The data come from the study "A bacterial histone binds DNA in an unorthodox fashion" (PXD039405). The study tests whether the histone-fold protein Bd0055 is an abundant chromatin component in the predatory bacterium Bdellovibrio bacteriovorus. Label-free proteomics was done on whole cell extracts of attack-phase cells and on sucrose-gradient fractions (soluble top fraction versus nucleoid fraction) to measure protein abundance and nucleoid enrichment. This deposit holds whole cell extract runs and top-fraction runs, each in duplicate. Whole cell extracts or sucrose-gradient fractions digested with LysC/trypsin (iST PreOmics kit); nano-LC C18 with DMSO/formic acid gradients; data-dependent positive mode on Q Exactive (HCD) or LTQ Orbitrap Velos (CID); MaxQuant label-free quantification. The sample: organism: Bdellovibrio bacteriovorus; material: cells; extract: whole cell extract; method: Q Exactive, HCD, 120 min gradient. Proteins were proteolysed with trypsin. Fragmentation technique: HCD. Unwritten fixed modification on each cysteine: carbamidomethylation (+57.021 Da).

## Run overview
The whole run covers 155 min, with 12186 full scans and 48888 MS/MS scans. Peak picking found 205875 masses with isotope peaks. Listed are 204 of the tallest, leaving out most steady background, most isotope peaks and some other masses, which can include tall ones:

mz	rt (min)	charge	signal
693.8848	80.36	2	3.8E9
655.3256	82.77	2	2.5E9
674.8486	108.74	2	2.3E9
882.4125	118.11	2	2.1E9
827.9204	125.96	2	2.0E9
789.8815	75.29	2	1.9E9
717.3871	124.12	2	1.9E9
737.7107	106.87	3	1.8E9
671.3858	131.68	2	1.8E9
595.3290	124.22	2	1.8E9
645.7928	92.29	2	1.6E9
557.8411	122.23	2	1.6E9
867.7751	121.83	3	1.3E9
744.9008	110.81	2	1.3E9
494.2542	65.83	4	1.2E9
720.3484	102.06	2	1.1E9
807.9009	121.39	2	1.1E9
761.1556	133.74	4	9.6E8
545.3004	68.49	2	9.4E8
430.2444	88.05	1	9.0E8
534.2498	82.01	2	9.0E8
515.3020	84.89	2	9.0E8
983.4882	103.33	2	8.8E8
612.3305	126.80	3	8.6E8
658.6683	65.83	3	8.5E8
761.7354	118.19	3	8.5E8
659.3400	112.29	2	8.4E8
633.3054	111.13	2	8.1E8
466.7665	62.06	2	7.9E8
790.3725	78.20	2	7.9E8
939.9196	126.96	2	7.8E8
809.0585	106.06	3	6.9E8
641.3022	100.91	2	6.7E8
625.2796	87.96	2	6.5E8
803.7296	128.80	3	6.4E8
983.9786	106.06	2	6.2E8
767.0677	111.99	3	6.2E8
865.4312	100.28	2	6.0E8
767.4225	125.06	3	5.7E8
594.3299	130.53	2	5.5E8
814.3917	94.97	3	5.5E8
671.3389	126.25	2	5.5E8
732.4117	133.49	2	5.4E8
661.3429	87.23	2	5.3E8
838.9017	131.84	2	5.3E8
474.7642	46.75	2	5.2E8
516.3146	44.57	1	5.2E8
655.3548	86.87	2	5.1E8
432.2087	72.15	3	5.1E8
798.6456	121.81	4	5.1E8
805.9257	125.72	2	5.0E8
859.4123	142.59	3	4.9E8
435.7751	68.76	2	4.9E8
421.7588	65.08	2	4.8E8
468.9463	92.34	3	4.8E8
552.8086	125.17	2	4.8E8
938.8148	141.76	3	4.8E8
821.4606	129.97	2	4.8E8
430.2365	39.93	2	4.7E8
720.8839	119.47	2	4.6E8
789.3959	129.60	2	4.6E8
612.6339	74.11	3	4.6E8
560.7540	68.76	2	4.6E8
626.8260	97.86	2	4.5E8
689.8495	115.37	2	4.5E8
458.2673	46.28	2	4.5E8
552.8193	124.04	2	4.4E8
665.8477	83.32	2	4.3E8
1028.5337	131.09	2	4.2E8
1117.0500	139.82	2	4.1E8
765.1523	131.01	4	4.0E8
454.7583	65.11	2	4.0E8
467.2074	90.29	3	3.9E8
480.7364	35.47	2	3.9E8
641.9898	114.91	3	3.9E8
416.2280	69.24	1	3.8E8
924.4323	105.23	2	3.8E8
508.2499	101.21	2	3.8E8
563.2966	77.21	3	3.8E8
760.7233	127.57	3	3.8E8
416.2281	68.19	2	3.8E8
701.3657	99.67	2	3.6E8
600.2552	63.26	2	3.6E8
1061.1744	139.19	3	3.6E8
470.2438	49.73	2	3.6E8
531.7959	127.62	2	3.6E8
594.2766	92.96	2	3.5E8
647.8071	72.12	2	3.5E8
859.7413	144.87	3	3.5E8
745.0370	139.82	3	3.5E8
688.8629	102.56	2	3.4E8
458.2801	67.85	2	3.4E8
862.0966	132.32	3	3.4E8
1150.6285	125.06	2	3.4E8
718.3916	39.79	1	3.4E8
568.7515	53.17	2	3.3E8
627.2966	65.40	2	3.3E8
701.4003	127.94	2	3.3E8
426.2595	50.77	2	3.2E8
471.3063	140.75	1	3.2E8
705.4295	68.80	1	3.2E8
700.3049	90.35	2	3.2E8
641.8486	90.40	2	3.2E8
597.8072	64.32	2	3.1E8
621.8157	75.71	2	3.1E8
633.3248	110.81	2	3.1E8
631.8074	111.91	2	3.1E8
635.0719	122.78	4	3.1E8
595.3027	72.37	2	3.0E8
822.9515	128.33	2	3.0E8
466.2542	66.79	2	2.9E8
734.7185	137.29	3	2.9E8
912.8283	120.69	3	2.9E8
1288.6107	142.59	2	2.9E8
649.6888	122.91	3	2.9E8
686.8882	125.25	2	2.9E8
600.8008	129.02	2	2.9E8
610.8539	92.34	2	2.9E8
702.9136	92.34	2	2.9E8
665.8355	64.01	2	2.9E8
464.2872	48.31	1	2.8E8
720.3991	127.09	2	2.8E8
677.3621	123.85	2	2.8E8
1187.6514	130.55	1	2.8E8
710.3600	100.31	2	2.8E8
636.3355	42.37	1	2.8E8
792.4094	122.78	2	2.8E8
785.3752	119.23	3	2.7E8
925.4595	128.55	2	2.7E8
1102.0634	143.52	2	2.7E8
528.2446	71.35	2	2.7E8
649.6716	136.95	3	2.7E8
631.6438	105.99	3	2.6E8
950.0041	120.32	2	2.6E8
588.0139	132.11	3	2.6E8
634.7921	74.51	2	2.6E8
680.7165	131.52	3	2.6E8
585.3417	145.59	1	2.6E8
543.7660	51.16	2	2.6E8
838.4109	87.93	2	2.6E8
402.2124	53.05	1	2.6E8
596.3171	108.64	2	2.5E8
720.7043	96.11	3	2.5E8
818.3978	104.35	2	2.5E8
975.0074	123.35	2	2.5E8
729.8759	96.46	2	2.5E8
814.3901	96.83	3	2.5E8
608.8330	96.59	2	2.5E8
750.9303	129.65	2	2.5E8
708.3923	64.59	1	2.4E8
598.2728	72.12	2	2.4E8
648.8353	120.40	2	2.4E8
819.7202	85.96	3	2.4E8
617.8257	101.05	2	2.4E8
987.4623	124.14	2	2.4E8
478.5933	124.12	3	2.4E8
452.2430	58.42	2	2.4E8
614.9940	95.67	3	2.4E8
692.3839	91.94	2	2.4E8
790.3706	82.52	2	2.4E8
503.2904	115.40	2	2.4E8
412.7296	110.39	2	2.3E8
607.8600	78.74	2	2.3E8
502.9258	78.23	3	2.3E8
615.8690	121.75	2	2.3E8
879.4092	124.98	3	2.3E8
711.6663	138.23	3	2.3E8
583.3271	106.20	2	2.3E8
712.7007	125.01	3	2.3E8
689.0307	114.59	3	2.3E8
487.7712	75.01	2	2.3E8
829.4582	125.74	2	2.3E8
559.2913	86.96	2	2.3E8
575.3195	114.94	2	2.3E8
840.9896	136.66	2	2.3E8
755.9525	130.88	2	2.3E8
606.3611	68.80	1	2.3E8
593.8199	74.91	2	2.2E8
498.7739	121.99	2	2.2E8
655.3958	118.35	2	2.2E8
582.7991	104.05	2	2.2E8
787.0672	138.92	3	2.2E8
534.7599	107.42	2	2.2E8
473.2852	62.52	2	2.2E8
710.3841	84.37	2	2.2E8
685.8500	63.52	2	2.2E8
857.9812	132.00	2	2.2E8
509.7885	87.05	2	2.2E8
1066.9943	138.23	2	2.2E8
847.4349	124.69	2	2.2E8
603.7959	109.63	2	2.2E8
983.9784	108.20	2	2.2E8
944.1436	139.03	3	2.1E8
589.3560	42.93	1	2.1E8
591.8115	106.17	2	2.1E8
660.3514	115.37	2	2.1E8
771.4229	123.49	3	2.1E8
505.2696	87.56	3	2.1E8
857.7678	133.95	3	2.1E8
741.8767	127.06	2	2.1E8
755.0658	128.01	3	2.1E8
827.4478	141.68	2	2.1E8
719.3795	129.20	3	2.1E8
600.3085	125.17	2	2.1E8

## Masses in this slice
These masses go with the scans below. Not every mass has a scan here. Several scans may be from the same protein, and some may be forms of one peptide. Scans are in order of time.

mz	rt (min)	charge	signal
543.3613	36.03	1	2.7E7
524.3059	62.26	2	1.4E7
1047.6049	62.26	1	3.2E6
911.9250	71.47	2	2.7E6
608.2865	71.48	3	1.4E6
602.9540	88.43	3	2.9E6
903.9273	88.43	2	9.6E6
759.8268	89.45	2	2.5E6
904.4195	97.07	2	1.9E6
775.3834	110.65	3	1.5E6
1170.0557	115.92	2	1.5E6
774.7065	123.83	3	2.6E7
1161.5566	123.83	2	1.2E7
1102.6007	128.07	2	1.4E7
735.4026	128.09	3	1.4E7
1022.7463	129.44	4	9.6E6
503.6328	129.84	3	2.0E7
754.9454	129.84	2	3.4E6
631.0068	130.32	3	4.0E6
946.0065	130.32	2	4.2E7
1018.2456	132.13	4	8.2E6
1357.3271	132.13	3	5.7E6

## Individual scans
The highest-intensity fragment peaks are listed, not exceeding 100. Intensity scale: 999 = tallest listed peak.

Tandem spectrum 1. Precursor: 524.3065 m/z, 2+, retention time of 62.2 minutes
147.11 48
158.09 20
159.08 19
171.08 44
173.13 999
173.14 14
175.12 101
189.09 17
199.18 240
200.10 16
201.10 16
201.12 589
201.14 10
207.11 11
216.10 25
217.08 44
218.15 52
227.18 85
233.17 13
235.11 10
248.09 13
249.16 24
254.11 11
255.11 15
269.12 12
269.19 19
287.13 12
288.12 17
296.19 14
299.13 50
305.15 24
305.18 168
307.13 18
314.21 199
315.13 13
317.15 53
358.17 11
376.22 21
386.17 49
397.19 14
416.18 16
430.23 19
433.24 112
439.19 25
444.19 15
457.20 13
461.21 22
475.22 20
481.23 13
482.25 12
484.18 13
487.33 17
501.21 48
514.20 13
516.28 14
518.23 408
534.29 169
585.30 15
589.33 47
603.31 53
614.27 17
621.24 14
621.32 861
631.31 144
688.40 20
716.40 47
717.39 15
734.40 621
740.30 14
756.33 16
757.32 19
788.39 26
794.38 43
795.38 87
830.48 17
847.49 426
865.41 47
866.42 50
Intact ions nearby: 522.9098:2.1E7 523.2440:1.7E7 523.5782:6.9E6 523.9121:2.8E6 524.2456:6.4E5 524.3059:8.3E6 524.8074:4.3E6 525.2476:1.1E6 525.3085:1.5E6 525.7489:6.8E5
What each peak is: 147.11 (y1), 218.15 (y2), 305.18 (y3), 376.22 (y4), 433.24 (y5), 534.29 (y6), 621.32 (y7), 734.40 (y8), 847.49 (y9), 201.12 (b2), 314.21 (b3), 516.28 (y6-H2O), 603.31 (y7-H2O), 716.40 (y8-H2O), 296.19 (b3-H2O), 173.13 (a2), 159.08 (int. TG), 171.08 (int. ST-H2O), 189.09 (int. ST), 199.18 (int. II-CO), 216.10 (int. GAS), 227.18 (int. II), 287.13 (int. GASA), 317.15 (int. STGA)
First choice: SIIISTGASAK (0.99)
Apparently also in the isolation window: TDAQNTAAYIGNGDR [z=3] - 175.12 (y1), 217.08 (b2), 288.12 (b3), 416.18 (b4), 461.21 (y4), 518.23 (y5), 631.31 (y6), 794.38 (y7), 865.41 (y8)

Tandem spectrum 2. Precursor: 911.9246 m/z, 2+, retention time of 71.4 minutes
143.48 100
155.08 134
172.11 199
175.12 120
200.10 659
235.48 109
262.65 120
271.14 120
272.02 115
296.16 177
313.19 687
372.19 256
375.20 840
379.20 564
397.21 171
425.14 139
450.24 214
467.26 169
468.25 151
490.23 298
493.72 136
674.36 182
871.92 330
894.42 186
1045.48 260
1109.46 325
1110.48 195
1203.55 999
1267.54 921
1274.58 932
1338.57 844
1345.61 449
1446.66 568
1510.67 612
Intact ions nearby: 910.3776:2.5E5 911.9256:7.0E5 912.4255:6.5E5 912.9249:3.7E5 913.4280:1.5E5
What each peak is: 175.12 (y1), 375.20 (y3), 490.23 (y4), 674.36 (y6), 1109.46 (y10), 1267.54 (y12), 1338.57 (y13), 1510.67 (y15), 200.10 (b2), 313.19 (b3), 1045.48 (y10-CH4SO), 1274.58 (y13-CH4SO), 1446.66 (y15-CH4SO), 296.16 (b3-NH3), 397.21 (b4-NH3), 467.26 (b5-H2O), 468.25 (b5-NH3), 172.11 (a2)
First choice: QAITAAGTGCM(ox)AAIDAER (0.99)

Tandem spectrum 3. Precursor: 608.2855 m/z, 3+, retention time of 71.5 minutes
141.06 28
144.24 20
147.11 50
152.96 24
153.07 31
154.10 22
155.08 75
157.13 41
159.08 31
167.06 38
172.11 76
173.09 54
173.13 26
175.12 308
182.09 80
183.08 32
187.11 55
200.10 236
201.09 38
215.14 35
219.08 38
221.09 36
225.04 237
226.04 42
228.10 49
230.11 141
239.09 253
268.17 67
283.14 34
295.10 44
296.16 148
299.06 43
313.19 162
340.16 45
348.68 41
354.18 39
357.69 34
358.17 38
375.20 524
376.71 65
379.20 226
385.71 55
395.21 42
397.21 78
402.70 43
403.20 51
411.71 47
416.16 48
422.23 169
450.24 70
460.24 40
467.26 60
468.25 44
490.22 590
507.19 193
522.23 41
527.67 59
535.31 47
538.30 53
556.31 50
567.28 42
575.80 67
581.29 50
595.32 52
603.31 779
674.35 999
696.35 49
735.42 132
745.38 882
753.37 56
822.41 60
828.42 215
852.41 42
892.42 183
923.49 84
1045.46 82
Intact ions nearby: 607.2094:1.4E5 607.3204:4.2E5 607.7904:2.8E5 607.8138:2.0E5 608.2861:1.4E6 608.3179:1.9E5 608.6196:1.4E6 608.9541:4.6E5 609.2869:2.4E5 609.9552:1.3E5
The same neutral mass as scan 2, at another charge and at about the same time. Shared peaks include that scan's b2, b3, y1, y3, y4 and y6.
What each peak is: 175.12 (y1), 375.20 (y3), 490.22 (y4), 603.31 (y5), 674.35 (y6), 745.38 (y7), 892.42 (y8), 200.10 (b2), 313.19 (b3), 556.31 (b6), 358.17 (y3-NH3), 828.42 (y8-CH4SO), 182.09 (b2-H2O), 183.08 (b2-NH3), 296.16 (b3-NH3), 397.21 (b4-NH3), 467.26 (b5-H2O), 468.25 (b5-NH3), 538.30 (b6-H2O), 595.32 (b7-H2O), 172.11 (a2), 141.06 (int. GT-H2O), 155.08 (int. TA-H2O), 159.08 (int. GT), 173.09 (int. TA), 201.09 (int. AE), 215.14 (int. IT), 219.08 (int. M(ox)A), 230.11 (int. AGT), 403.20 (int. M(ox)AAI)
First choice: QAITAAGTGCM(ox)AAIDAER (0.99)

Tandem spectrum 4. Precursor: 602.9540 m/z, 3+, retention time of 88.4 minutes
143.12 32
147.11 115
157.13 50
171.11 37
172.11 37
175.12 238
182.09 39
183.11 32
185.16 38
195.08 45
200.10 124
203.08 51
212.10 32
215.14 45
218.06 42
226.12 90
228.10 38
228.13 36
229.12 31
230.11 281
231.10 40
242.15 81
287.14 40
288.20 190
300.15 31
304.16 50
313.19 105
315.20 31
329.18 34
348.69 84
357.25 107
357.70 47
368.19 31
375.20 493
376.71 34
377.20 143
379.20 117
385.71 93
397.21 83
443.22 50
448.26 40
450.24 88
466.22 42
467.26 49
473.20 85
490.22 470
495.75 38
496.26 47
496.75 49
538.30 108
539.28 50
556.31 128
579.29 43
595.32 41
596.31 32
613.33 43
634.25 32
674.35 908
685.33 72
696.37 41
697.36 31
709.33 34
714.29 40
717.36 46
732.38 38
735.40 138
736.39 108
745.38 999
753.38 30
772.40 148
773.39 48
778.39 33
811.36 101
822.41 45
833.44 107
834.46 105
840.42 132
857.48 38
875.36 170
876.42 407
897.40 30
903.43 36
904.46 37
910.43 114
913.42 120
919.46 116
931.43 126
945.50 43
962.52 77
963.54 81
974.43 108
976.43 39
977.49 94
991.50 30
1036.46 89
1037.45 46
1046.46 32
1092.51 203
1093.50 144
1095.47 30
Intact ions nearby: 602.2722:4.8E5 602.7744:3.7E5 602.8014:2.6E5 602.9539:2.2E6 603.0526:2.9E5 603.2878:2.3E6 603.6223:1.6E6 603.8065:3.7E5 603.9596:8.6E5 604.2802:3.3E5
Compared with scan 2, the neutral mass is about 15.99 Da lighter. Recurring here: that scan's b2, b3, y1, y3, y4 and y6.
What each peak is: 175.12 (y1), 304.16 (y2), 375.20 (y3), 490.22 (y4), 674.35 (y6), 745.38 (y7), 876.42 (y8), 1036.46 (y9), 200.10 (b2), 313.19 (b3), 556.31 (b6), 613.33 (b7), 931.43 (b10), 287.14 (y2-NH3), 473.20 (y4-NH3), 182.09 (b2-H2O), 397.21 (b4-NH3), 467.26 (b5-H2O), 538.30 (b6-H2O), 539.28 (b6-NH3), 595.32 (b7-H2O), 596.31 (b7-NH3), 696.37 (b8-H2O), 753.38 (b9-H2O), 913.42 (b10-H2O), 172.11 (a2), 903.43 (a10), 203.08 (int. MA), 212.10 (int. AGT-H2O), 215.14 (int. IT), 218.06 (int. GC), 229.12 (int. ID), 230.11 (int. AGT), 300.15 (int. AID)
First choice: QAITAAGTGCMAAIDAER (0.99)

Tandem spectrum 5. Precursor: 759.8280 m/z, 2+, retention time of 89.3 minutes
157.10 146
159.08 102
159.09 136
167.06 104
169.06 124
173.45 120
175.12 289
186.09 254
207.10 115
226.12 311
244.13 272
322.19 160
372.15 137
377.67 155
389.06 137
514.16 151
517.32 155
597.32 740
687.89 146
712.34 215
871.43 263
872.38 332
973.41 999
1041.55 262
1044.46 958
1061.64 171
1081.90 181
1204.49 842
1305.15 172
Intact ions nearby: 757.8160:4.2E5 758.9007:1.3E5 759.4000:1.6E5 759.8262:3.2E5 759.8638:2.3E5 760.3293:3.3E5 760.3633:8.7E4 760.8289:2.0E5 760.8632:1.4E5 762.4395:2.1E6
What each peak is: 175.12 (y1), 322.19 (y2), 597.32 (y5), 712.34 (y6), 872.38 (y7), 973.41 (y8), 1044.46 (y9), 1204.49 (y10), 157.10 (b2), 244.13 (b3), 226.12 (b3-H2O), 159.08 (int. SA)
First choice: GVSACATCDGAFFR (0.99)

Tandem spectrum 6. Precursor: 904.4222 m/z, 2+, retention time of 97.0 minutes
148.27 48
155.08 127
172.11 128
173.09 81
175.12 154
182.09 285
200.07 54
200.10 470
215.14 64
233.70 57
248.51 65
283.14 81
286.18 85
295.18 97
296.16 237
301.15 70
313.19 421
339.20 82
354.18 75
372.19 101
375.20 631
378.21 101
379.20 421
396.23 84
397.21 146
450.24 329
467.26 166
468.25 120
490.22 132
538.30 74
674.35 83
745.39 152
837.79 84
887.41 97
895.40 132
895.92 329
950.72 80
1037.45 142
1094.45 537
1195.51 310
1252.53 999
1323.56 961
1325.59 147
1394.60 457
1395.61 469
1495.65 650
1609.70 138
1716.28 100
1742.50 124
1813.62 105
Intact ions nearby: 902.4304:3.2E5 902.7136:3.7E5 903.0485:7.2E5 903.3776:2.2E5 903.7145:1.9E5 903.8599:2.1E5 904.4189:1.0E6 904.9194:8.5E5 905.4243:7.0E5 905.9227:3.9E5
What each peak is: -
First choice: no reliable match

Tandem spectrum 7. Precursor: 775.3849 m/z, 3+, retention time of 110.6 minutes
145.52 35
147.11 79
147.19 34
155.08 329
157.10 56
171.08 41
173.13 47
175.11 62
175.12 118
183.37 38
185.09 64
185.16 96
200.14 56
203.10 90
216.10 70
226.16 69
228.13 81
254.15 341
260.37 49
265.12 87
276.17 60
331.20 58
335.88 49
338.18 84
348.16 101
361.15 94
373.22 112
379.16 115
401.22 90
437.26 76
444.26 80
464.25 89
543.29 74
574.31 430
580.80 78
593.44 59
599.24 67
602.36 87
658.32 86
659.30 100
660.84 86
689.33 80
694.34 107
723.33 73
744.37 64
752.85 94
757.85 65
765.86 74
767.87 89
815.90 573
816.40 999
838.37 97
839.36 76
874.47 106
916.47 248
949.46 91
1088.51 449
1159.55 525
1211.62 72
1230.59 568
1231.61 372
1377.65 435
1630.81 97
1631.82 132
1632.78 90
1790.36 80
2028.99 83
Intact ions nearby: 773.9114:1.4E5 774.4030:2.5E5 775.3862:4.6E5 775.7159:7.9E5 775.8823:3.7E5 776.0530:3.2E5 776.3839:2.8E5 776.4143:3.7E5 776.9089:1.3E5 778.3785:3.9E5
What each peak is: 175.12 (y1), 338.18 (y2), 437.26 (y3), 574.31 (y4), 689.33 (y5), 916.47 (y7), 1088.51 (y9), 1159.55 (y10), 1230.59 (y11), 1377.65 (y12), 1630.81 (y15), 815.90 (y15++), 203.10 (b2), 694.34 (b6), 185.09 (b2-H2O), 348.16 (b3-H2O), 175.11 (a2), 155.08 (int. PG), 157.10 (int. GV), 200.14 (int. NI-CO), 216.10 (int. TN), 228.13 (int. NI), 254.15 (int. PGV), 265.12 (int. TY), 361.15 (int. YTN-H2O), 379.16 (int. YTN), 401.22 (int. PGVF), 543.29 (int. PGVFAA), 816.40 (y15++ isotope), 1631.82 (y15 isotope)
First choice: TTYTNIPGVFAAGDVQDHVYR (0.99)

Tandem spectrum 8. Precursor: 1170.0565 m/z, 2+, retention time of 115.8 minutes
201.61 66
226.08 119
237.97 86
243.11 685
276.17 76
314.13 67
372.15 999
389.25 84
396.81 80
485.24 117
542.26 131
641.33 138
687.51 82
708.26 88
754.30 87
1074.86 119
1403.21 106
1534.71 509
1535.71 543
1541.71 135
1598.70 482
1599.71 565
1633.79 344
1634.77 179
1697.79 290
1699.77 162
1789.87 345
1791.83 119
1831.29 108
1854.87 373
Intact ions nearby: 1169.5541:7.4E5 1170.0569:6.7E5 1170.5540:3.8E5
What each peak is: 276.17 (y2), 389.25 (y3), 1541.71 (y14), 1598.70 (y15), 1697.79 (y16), 243.11 (b2), 372.15 (b3), 485.24 (b4), 542.26 (b5), 641.33 (b6), 1534.71 (y15-CH4SO), 1789.87 (y18-CH4SO), 226.08 (b2-NH3), 1535.71 (y15-CH4SO isotope), 1599.71 (y15 isotope)
First choice: NQEIGVVGGGDTAM(ox)EEAQFLTR selected as M+1 (0.90)

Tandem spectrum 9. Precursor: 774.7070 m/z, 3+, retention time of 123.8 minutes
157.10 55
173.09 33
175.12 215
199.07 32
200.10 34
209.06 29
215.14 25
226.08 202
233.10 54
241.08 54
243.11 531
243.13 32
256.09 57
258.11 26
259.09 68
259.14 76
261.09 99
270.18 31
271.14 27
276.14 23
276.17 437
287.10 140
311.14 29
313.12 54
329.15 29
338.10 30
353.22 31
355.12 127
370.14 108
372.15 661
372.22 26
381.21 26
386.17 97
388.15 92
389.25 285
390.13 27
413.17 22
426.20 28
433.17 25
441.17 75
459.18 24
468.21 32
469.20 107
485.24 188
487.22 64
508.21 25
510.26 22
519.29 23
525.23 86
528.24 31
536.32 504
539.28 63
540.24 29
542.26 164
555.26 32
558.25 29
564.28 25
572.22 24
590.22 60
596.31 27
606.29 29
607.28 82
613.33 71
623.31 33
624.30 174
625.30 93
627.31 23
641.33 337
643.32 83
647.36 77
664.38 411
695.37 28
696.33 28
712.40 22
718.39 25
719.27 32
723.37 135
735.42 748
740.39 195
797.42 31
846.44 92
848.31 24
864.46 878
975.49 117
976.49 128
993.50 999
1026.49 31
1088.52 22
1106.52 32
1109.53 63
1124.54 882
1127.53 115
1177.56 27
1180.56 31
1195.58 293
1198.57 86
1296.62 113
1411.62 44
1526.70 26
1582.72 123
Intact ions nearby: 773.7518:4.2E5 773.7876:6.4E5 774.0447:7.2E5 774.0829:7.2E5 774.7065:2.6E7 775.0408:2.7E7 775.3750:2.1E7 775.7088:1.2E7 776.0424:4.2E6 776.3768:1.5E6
What each peak is: 175.12 (y1), 276.17 (y2), 389.25 (y3), 536.32 (y4), 664.38 (y5), 735.42 (y6), 864.46 (y7), 993.50 (y8), 1124.54 (y9), 1195.58 (y10), 1296.62 (y11), 1582.72 (y15), 243.11 (b2), 372.15 (b3), 485.24 (b4), 542.26 (b5), 641.33 (b6), 740.39 (b7), 797.42 (b8), 1026.49 (b11), 1127.53 (b12), 1198.57 (b13), 259.14 (y2-NH3), 372.22 (y3-NH3), 519.29 (y4-NH3), 647.36 (y5-NH3), 718.39 (y6-NH3), 846.44 (y7-H2O), 975.49 (y8-H2O), 1177.56 (y10-H2O), 226.08 (b2-NH3), 355.12 (b3-NH3), 468.21 (b4-NH3), 525.23 (b5-NH3), 623.31 (b6-H2O), 624.30 (b6-NH3), 723.37 (b7-NH3), 1109.53 (b12-H2O), 1180.56 (b13-H2O), 613.33 (a6), 712.40 (a7), 157.10 (int. GV), 173.09 (int. TA), 200.10 (int. AQ), 215.14 (int. LT), 233.10 (int. ME-CO), 241.08 (int. EE-H2O), 243.13 (int. EI), 258.11 (int. QE), 259.09 (int. EE), 261.09 (int. ME), 270.18 (int. IGV), 271.14 (int. VGGG), 276.14 (int. QF), 287.10 (int. GGGD), 311.14 (int. EAQ-H2O), 329.15 (int. EAQ), 390.13 (int. MEE), 433.17 (int. TAME), 976.49 (y8-H2O isotope)
First choice: NQEIGVVGGGDTAMEEAQFLTR (0.99)

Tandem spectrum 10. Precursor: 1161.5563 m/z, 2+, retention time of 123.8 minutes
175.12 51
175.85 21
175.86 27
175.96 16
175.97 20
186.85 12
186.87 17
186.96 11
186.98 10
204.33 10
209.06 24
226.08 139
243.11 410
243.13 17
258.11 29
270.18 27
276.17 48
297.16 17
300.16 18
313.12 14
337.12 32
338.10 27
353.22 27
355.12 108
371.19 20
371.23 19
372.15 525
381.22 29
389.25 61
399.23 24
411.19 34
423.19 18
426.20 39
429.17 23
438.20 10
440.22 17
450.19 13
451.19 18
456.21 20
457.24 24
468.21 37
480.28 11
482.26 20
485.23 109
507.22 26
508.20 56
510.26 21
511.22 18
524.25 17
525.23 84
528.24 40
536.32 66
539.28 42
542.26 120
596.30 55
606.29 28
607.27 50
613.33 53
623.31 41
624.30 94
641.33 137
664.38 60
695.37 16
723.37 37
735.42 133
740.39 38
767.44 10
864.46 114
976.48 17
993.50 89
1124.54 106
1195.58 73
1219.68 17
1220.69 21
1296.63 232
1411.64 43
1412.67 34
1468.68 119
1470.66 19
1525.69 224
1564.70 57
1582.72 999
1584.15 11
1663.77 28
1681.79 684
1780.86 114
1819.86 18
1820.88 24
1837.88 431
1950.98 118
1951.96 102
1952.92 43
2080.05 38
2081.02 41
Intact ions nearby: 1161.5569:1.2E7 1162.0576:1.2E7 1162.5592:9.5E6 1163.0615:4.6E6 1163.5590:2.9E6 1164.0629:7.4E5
The same neutral mass as scan 9, in a different charge state and at about the same time. Shared peaks include scan 9's y5, y6, y7, y8, y9, y10, y11 and y15.
What each peak is: 175.12 (y1), 276.17 (y2), 389.25 (y3), 536.32 (y4), 664.38 (y5), 735.42 (y6), 864.46 (y7), 993.50 (y8), 1124.54 (y9), 1195.58 (y10), 1296.63 (y11), 1411.64 (y12), 1468.68 (y13), 1525.69 (y14), 1582.72 (y15), 1681.79 (y16), 1780.86 (y17), 1837.88 (y18), 243.11 (b2), 372.15 (b3), 485.23 (b4), 542.26 (b5), 641.33 (b6), 740.39 (b7), 976.48 (y8-NH3), 1564.70 (y15-H2O), 1663.77 (y16-H2O), 1819.86 (y18-H2O), 226.08 (b2-NH3), 355.12 (b3-NH3), 468.21 (b4-NH3), 524.25 (b5-H2O), 525.23 (b5-NH3), 623.31 (b6-H2O), 624.30 (b6-NH3), 723.37 (b7-NH3), 457.24 (a4), 613.33 (a6), 243.13 (int. EI), 258.11 (int. QE), 270.18 (int. IGV), 300.16 (int. EIG), 371.19 (int. QEI), 399.23 (int. EIGV)
First choice: NQEIGVVGGGDTAMEEAQFLTR (0.99)

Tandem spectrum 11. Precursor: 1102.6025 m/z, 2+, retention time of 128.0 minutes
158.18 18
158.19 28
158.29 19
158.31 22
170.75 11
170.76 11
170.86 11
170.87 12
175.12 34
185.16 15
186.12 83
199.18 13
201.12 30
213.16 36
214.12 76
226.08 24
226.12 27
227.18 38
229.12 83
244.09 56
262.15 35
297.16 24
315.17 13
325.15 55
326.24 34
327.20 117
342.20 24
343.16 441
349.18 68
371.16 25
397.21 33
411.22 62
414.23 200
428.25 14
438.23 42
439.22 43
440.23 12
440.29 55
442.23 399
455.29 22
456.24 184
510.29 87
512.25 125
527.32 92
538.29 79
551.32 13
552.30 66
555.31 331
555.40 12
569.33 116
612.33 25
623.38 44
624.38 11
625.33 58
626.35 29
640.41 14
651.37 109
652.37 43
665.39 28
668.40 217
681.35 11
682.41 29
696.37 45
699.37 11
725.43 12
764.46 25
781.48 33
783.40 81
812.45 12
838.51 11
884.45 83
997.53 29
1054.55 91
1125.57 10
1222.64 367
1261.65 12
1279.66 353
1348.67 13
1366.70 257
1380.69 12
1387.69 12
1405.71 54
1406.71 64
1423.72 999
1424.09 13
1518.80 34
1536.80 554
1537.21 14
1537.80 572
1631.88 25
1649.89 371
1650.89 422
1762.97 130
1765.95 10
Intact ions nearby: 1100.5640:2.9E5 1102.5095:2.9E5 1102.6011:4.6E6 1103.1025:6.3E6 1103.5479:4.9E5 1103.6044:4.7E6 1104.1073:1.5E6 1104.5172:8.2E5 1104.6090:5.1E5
What each peak is: 175.12 (y1), 262.15 (y2), 349.18 (y3), 512.25 (y4), 625.33 (y5), 696.37 (y6), 783.40 (y7), 884.45 (y8), 997.53 (y9), 1054.55 (y10), 1222.64 (y12), 1279.66 (y13), 1366.70 (y14), 1423.72 (y15), 1536.80 (y16), 1649.89 (y17), 1762.97 (y18), 229.12 (b2), 343.16 (b3), 442.23 (b4), 555.31 (b5), 668.40 (b6), 781.48 (b7), 838.51 (b8), 1261.65 (y13-H2O), 1405.71 (y15-H2O), 1518.80 (y16-H2O), 1631.88 (y17-H2O), 325.15 (b3-H2O), 538.29 (b5-NH3), 651.37 (b6-NH3), 764.46 (b7-NH3), 201.12 (a2), 315.17 (a3), 414.23 (a4), 527.32 (a5), 640.41 (a6), 185.16 (int. VI-CO), 186.12 (int. NV-CO), 199.18 (int. II-CO), 213.16 (int. VI), 214.12 (int. NV), 226.08 (int. EN-H2O), 226.12 (int. GPA), 227.18 (int. II), 244.09 (int. EN), 326.24 (int. VII), 327.20 (int. NVI), 440.29 (int. NVII), 456.24 (int. ENVI), 1406.71 (y15-H2O isotope), 1537.80 (y16 isotope), 1650.89 (y17 isotope)
First choice: VENVIIIGSGPAGLTSAIYSSR (0.99)

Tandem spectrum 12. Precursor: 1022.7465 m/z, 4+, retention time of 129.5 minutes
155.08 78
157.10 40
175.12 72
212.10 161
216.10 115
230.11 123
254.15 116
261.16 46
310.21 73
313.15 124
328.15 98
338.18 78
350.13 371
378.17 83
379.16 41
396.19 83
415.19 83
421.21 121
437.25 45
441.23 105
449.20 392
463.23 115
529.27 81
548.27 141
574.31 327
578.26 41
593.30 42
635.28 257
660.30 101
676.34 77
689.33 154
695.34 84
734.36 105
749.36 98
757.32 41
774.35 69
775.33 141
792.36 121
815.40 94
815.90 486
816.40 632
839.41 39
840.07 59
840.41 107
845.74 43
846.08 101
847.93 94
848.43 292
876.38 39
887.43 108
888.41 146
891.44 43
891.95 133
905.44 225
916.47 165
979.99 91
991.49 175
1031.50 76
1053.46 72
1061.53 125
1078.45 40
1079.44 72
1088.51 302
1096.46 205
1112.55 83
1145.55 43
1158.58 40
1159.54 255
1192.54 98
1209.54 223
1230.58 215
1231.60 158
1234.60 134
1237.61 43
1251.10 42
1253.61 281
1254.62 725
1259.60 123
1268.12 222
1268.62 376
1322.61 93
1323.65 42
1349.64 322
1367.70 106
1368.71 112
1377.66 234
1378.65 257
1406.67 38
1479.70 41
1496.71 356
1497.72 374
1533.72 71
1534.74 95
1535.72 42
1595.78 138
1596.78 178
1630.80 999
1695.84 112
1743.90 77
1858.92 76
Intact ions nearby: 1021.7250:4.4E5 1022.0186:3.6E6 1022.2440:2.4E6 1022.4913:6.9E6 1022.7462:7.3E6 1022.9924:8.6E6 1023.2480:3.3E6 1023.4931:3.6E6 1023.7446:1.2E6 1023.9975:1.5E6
What each peak is: 175.12 (y1), 338.18 (y2), 437.25 (y3), 574.31 (y4), 689.33 (y5), 916.47 (y7), 1031.50 (y8), 1088.51 (y9), 1159.54 (y10), 1230.58 (y11), 1377.66 (y12), 1630.80 (y15), 815.90 (y15++), 979.99 (y18++), 1061.53 (y19++), 1268.12 (y23++), 845.74 (y23+++), 1234.60 (y33+++), 157.10 (b2), 775.33 (b7), 876.38 (b8), 1096.46 (b10), 1209.54 (b11), 1322.61 (b12), 1259.60 (y23-NH3++), 1323.65 (y24-NH3++), 1596.78 (y29-H2O++), 757.32 (b7-H2O), 1078.45 (b10-H2O), 1079.44 (b10-NH3), 1145.55 (b11-CH4SO), 1406.67 (b13-NH3), 254.15 (int. PGV), 313.15 (int. PNT), 379.16 (int. YTN), 816.40 (y15++ isotope), 846.08 (y23+++ isotope), 1268.62 (y23++ isotope)
First choice: GVLDM(ox)NETGYLITQPNTTYTNIPGVFAAGDVQDHVYR selected as M+2 (0.95)

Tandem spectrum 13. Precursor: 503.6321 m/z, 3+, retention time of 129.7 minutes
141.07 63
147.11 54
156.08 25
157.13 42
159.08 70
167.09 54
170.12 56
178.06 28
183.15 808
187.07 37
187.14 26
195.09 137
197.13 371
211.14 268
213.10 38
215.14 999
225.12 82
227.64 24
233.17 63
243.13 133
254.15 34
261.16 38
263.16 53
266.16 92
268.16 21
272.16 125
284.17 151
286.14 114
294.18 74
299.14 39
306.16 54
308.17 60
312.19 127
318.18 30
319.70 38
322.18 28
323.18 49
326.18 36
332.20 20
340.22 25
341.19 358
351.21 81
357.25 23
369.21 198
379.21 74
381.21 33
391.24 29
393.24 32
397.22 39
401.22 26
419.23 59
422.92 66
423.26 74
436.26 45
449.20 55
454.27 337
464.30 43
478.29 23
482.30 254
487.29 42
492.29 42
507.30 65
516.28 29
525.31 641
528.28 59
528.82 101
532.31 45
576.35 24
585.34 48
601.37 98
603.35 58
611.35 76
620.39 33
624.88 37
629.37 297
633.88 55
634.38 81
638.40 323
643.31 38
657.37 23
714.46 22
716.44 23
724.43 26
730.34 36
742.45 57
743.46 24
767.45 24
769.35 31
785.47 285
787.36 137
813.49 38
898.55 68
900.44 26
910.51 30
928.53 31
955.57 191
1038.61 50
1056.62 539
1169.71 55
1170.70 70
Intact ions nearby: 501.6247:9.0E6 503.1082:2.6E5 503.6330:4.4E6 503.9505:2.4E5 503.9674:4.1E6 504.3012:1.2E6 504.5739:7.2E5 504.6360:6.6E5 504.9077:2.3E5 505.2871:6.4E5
What each peak is: 147.11 (y1), 284.17 (y2), 341.19 (y3), 454.27 (y4), 227.64 (y4++), 525.31 (y5), 263.16 (y5++), 638.40 (y6), 319.70 (y6++), 785.47 (y7), 393.24 (y7++), 898.55 (y8), 955.57 (y9), 478.29 (y9++), 1056.62 (y10), 528.82 (y10++), 1169.71 (y11), 633.88 (y12++), 422.92 (y12+++), 243.13 (b2), 724.43 (b7), 266.16 (y2-H2O), 323.18 (y3-H2O), 1038.61 (y10-H2O), 576.35 (y11-H2O++), 624.88 (y12-H2O++), 225.12 (b2-H2O), 322.18 (b3-H2O), 215.14 (a2), 312.19 (a3), 141.07 (int. TG-H2O), 159.08 (int. TG), 167.09 (int. GH-CO), 183.15 (int. LP-CO), 195.09 (int. GH), 211.14 (int. LP), 233.17 (int. LF-CO), 254.15 (int. ITG-H2O), 261.16 (int. LF), 272.16 (int. ITG), 308.17 (int. IGH), 318.18 (int. GLF), 369.21 (int. PITG), 379.21 (int. AIGH), 419.23 (int. TGLF), 482.30 (int. PITGL), 629.37 (int. PITGLF), 423.26 (y12+++ isotope), 634.38 (y12++ isotope), 1170.70 (y11 isotope)
First choice: ELPITGLFLAIGHK (0.99)

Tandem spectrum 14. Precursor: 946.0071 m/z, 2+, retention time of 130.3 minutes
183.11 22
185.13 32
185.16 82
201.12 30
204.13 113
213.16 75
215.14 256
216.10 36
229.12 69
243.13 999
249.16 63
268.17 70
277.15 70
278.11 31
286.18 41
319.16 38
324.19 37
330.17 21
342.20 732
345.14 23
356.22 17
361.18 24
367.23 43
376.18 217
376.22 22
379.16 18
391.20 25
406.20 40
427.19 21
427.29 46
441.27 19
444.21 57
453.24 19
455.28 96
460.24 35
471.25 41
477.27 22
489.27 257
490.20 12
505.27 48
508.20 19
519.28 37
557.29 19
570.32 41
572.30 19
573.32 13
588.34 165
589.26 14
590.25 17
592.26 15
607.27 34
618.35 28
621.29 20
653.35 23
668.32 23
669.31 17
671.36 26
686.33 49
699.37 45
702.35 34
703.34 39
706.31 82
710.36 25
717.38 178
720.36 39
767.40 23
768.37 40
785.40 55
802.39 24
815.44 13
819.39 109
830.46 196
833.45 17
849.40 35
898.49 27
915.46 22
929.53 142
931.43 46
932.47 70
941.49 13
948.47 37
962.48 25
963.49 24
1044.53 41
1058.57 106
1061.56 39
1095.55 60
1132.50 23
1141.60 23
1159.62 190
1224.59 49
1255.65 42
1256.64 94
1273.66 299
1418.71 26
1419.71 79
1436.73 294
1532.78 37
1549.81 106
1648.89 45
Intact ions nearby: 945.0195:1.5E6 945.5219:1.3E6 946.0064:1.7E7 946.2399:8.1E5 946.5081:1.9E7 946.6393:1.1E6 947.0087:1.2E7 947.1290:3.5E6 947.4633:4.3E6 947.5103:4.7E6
What each peak is: 204.13 (y2), 319.16 (y3), 376.18 (y4), 489.27 (y5), 588.34 (y6), 717.38 (y7), 830.46 (y8), 929.53 (y9), 1058.57 (y10), 1159.62 (y11), 1273.66 (y12), 1436.73 (y13), 1549.81 (y14), 1648.89 (y15), 243.13 (b2), 342.20 (b3), 455.28 (b4), 618.35 (b5), 962.48 (b8), 1061.56 (b9), 471.25 (y5-H2O), 699.37 (y7-H2O), 1141.60 (y11-H2O), 1255.65 (y12-H2O), 1256.64 (y12-NH3), 1418.71 (y13-H2O), 1419.71 (y13-NH3), 1532.78 (y14-NH3), 324.19 (b3-H2O), 1044.53 (b9-NH3), 215.14 (a2), 427.29 (a4), 185.16 (int. VL-CO), 201.12 (int. EV-CO), 213.16 (int. VL), 216.10 (int. NT), 229.12 (int. EV), 249.16 (int. LY-CO), 277.15 (int. LY), 278.11 (int. YN), 330.17 (int. TEV), 345.14 (int. NTE), 376.22 (int. VLY), 379.16 (int. YNT), 391.20 (int. LYN), 441.27 (int. VIEV), 444.21 (int. NTEV), 505.27 (int. EVLY), 508.20 (int. YNTE)
First choice: IEVLYNTEVIEVLGDGK (0.99)

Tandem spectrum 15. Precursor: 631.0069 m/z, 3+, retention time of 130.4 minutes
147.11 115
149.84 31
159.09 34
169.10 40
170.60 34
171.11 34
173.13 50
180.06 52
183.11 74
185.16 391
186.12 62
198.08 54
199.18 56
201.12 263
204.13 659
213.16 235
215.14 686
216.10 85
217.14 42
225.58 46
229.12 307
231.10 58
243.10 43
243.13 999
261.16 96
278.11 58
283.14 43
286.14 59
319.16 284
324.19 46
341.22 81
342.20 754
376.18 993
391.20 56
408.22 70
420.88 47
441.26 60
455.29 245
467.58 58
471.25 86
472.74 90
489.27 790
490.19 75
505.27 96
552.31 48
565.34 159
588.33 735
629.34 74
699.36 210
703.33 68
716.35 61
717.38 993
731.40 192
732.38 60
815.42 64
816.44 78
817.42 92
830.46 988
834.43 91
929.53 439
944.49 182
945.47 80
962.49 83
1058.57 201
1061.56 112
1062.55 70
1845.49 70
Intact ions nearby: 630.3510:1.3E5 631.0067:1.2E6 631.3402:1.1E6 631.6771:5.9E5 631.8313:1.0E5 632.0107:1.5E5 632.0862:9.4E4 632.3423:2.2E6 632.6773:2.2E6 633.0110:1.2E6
The same neutral mass as scan 14, in a different charge state and at about the same time. The peaks in common include that scan's y3, y4, y5, y6, y7, y8, y9 and y10.
What each peak is: 147.11 (y1), 204.13 (y2), 319.16 (y3), 376.18 (y4), 489.27 (y5), 588.33 (y6), 717.38 (y7), 830.46 (y8), 929.53 (y9), 1058.57 (y10), 243.13 (b2), 342.20 (b3), 455.29 (b4), 962.49 (b8), 1061.56 (b9), 186.12 (y2-H2O), 471.25 (y5-H2O), 699.36 (y7-H2O), 324.19 (b3-H2O), 815.42 (b7-H2O), 215.14 (a2), 171.11 (int. LG), 185.16 (int. VL-CO), 201.12 (int. EV-CO), 213.16 (int. VL), 216.10 (int. NT), 229.12 (int. EV), 231.10 (int. TE), 278.11 (int. YN), 286.14 (int. LGD), 391.20 (int. LYN)
First choice: IEVLYNTEVIEVLGDGK (0.99)

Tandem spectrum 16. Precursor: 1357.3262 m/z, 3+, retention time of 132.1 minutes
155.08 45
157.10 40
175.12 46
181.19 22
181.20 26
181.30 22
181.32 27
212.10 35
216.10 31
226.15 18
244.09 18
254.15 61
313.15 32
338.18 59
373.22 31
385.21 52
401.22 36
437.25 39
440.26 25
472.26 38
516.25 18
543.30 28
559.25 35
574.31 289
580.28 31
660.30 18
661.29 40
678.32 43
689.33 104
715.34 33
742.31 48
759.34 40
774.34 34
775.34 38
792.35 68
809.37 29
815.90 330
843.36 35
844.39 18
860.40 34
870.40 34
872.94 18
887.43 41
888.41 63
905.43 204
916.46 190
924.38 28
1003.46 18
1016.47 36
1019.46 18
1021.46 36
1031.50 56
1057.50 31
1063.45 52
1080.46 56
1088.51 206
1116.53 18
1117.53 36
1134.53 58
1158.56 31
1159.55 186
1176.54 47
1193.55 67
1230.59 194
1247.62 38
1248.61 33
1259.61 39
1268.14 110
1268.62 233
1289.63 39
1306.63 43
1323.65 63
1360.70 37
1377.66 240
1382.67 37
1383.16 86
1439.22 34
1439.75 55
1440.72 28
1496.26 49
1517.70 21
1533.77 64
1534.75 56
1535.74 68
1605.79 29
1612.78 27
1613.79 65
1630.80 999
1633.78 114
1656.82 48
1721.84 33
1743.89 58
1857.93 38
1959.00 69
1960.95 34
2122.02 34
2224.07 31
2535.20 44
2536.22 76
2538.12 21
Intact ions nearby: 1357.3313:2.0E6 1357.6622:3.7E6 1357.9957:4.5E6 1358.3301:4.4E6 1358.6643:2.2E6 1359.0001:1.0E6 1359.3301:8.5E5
Against scan 7, this peptide measures about 1745.82 Da heavier. The peaks in common include that scan's y5, y7, y9, y10, y11, y12, y15 and y15++.
What each peak is: 175.12 (y1), 338.18 (y2), 437.25 (y3), 574.31 (y4), 689.33 (y5), 916.46 (y7), 1031.50 (y8), 1088.51 (y9), 1159.55 (y10), 580.28 (y10++), 1230.59 (y11), 1377.66 (y12), 1533.77 (y14), 1630.80 (y15), 815.90 (y15++), 1743.89 (y16), 1857.93 (y17), 1959.00 (y18), 2122.02 (y19), 2535.20 (y23), 1268.14 (y23++), 1382.67 (y25++), 1439.22 (y26++), 1605.79 (y29++), 157.10 (b2), 385.21 (b4), 516.25 (b5), 759.34 (b7), 860.40 (b8), 1080.46 (b10), 1193.55 (b11), 1306.63 (b12), 1535.74 (b14), 1612.78 (y15-H2O), 1613.79 (y15-NH3), 1259.61 (y23-NH3++), 1323.65 (y24-NH3++), 742.31 (b7-NH3), 843.36 (b8-NH3), 1063.45 (b10-NH3), 1176.54 (b11-NH3), 1289.63 (b12-NH3), 155.08 (int. PG), 212.10 (int. PN), 216.10 (int. NT), 244.09 (int. NE), 254.15 (int. PGV), 313.15 (int. PNT), 401.22 (int. PGVF), 472.26 (int. PGVFA), 678.32 (int. PNTTYT), 1383.16 (y25++ isotope), 2536.22 (y23 isotope)
First choice: GVLDMNETGYLITQPNTTYTNIPGVFAAGDVQDHVYR (0.99)

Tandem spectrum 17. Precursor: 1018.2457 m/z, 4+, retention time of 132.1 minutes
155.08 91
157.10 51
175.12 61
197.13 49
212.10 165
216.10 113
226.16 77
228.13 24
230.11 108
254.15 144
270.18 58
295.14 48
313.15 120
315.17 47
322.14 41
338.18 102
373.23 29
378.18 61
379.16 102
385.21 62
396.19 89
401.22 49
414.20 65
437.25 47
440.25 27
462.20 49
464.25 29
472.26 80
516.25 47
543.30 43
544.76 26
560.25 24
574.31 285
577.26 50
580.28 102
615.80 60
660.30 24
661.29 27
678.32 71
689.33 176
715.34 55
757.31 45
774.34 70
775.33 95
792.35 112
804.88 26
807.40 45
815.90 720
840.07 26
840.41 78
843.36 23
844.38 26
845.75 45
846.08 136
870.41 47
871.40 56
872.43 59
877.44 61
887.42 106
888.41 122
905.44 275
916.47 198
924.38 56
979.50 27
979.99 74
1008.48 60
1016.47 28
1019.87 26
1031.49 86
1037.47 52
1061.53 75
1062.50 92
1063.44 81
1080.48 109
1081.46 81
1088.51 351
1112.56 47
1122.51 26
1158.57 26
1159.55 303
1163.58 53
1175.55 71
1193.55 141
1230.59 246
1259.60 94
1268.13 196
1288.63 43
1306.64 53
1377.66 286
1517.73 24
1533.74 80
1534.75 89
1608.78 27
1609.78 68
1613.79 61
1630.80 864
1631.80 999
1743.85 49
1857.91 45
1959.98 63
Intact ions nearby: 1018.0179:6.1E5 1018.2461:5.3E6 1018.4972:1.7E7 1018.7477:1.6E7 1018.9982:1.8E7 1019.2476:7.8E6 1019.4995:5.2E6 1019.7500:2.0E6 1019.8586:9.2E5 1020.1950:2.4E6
The same neutral mass as scan 16, in a different charge state and at about the same time. Recurring here: that scan's y10++, y11, y12, y14, y15, y15++, y17 and y23++.
What each peak is: 175.12 (y1), 338.18 (y2), 437.25 (y3), 574.31 (y4), 689.33 (y5), 916.47 (y7), 1031.49 (y8), 1088.51 (y9), 544.76 (y9++), 1159.55 (y10), 580.28 (y10++), 1230.59 (y11), 615.80 (y11++), 1377.66 (y12), 1533.74 (y14), 1630.80 (y15), 815.90 (y15++), 1857.91 (y17), 979.99 (y18++), 1061.53 (y19++), 1268.13 (y23++), 845.75 (y23+++), 157.10 (b2), 270.18 (b3), 385.21 (b4), 516.25 (b5), 1080.48 (b10), 1193.55 (b11), 1306.64 (b12), 1613.79 (y15-NH3), 807.40 (y15-NH3++), 1259.60 (y23-NH3++), 843.36 (b8-NH3), 1063.44 (b10-NH3), 1175.55 (b11-H2O), 1288.63 (b12-H2O), 1517.73 (b14-H2O), 155.08 (int. PG), 212.10 (int. PN), 216.10 (int. NT), 228.13 (int. NI), 230.11 (int. TQ), 254.15 (int. PGV), 295.14 (int. PNT-H2O), 313.15 (int. PNT), 322.14 (int. TGY), 379.16 (int. YTN), 401.22 (int. PGVF), 414.20 (int. PNTT), 440.25 (int. ITQP), 472.26 (int. PGVFA), 577.26 (int. PNTTY), 1534.75 (y14 isotope), 1631.80 (y15 isotope)
First choice: GVLDMNETGYLITQPNTTYTNIPGVFAAGDVQDHVYR (0.99)

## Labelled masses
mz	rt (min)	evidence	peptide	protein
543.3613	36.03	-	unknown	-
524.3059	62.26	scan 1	SIIISTGASAK	trxB
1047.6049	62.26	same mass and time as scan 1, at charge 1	SIIISTGASAK	trxB
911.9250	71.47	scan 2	QAITAAGTGCM(ox)AAIDAER	trxB
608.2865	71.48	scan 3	QAITAAGTGCM(ox)AAIDAER	trxB
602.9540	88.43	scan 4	QAITAAGTGCMAAIDAER	trxB
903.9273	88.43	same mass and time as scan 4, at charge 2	QAITAAGTGCMAAIDAER	trxB
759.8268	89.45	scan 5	GVSACATCDGAFFR	trxB
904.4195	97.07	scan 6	unknown	-
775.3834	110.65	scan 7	TTYTNIPGVFAAGDVQDHVYR	trxB
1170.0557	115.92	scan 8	NQEIGVVGGGDTAM(ox)EEAQFLTR selected as M+1	trxB
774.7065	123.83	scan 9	NQEIGVVGGGDTAMEEAQFLTR	trxB
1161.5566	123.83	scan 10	NQEIGVVGGGDTAMEEAQFLTR	trxB
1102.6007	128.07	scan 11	VENVIIIGSGPAGLTSAIYSSR	trxB
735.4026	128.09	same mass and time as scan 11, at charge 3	VENVIIIGSGPAGLTSAIYSSR	trxB
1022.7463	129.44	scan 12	GVLDM(ox)NETGYLITQPNTTYTNIPGVFAAGDVQDHVYR selected as M+2	trxB
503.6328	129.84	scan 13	ELPITGLFLAIGHK	trxB
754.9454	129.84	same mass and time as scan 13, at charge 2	ELPITGLFLAIGHK	trxB
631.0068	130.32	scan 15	IEVLYNTEVIEVLGDGK	trxB
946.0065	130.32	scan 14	IEVLYNTEVIEVLGDGK	trxB
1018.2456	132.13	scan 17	GVLDMNETGYLITQPNTTYTNIPGVFAAGDVQDHVYR	trxB
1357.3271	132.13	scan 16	GVLDMNETGYLITQPNTTYTNIPGVFAAGDVQDHVYR	trxB

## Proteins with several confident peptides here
- Scans 1, 2, 3, 4, 5, 7, 8, 9, 10, 11, 12, 13, 14, 15, 16 and 17: 9 peptides of Thioredoxin reductase (trxB, Q6MQT7). These scans cover residues 7-28, 109-119, 133-168, 198-214, 231-244 and 252-306 of its 314 residues.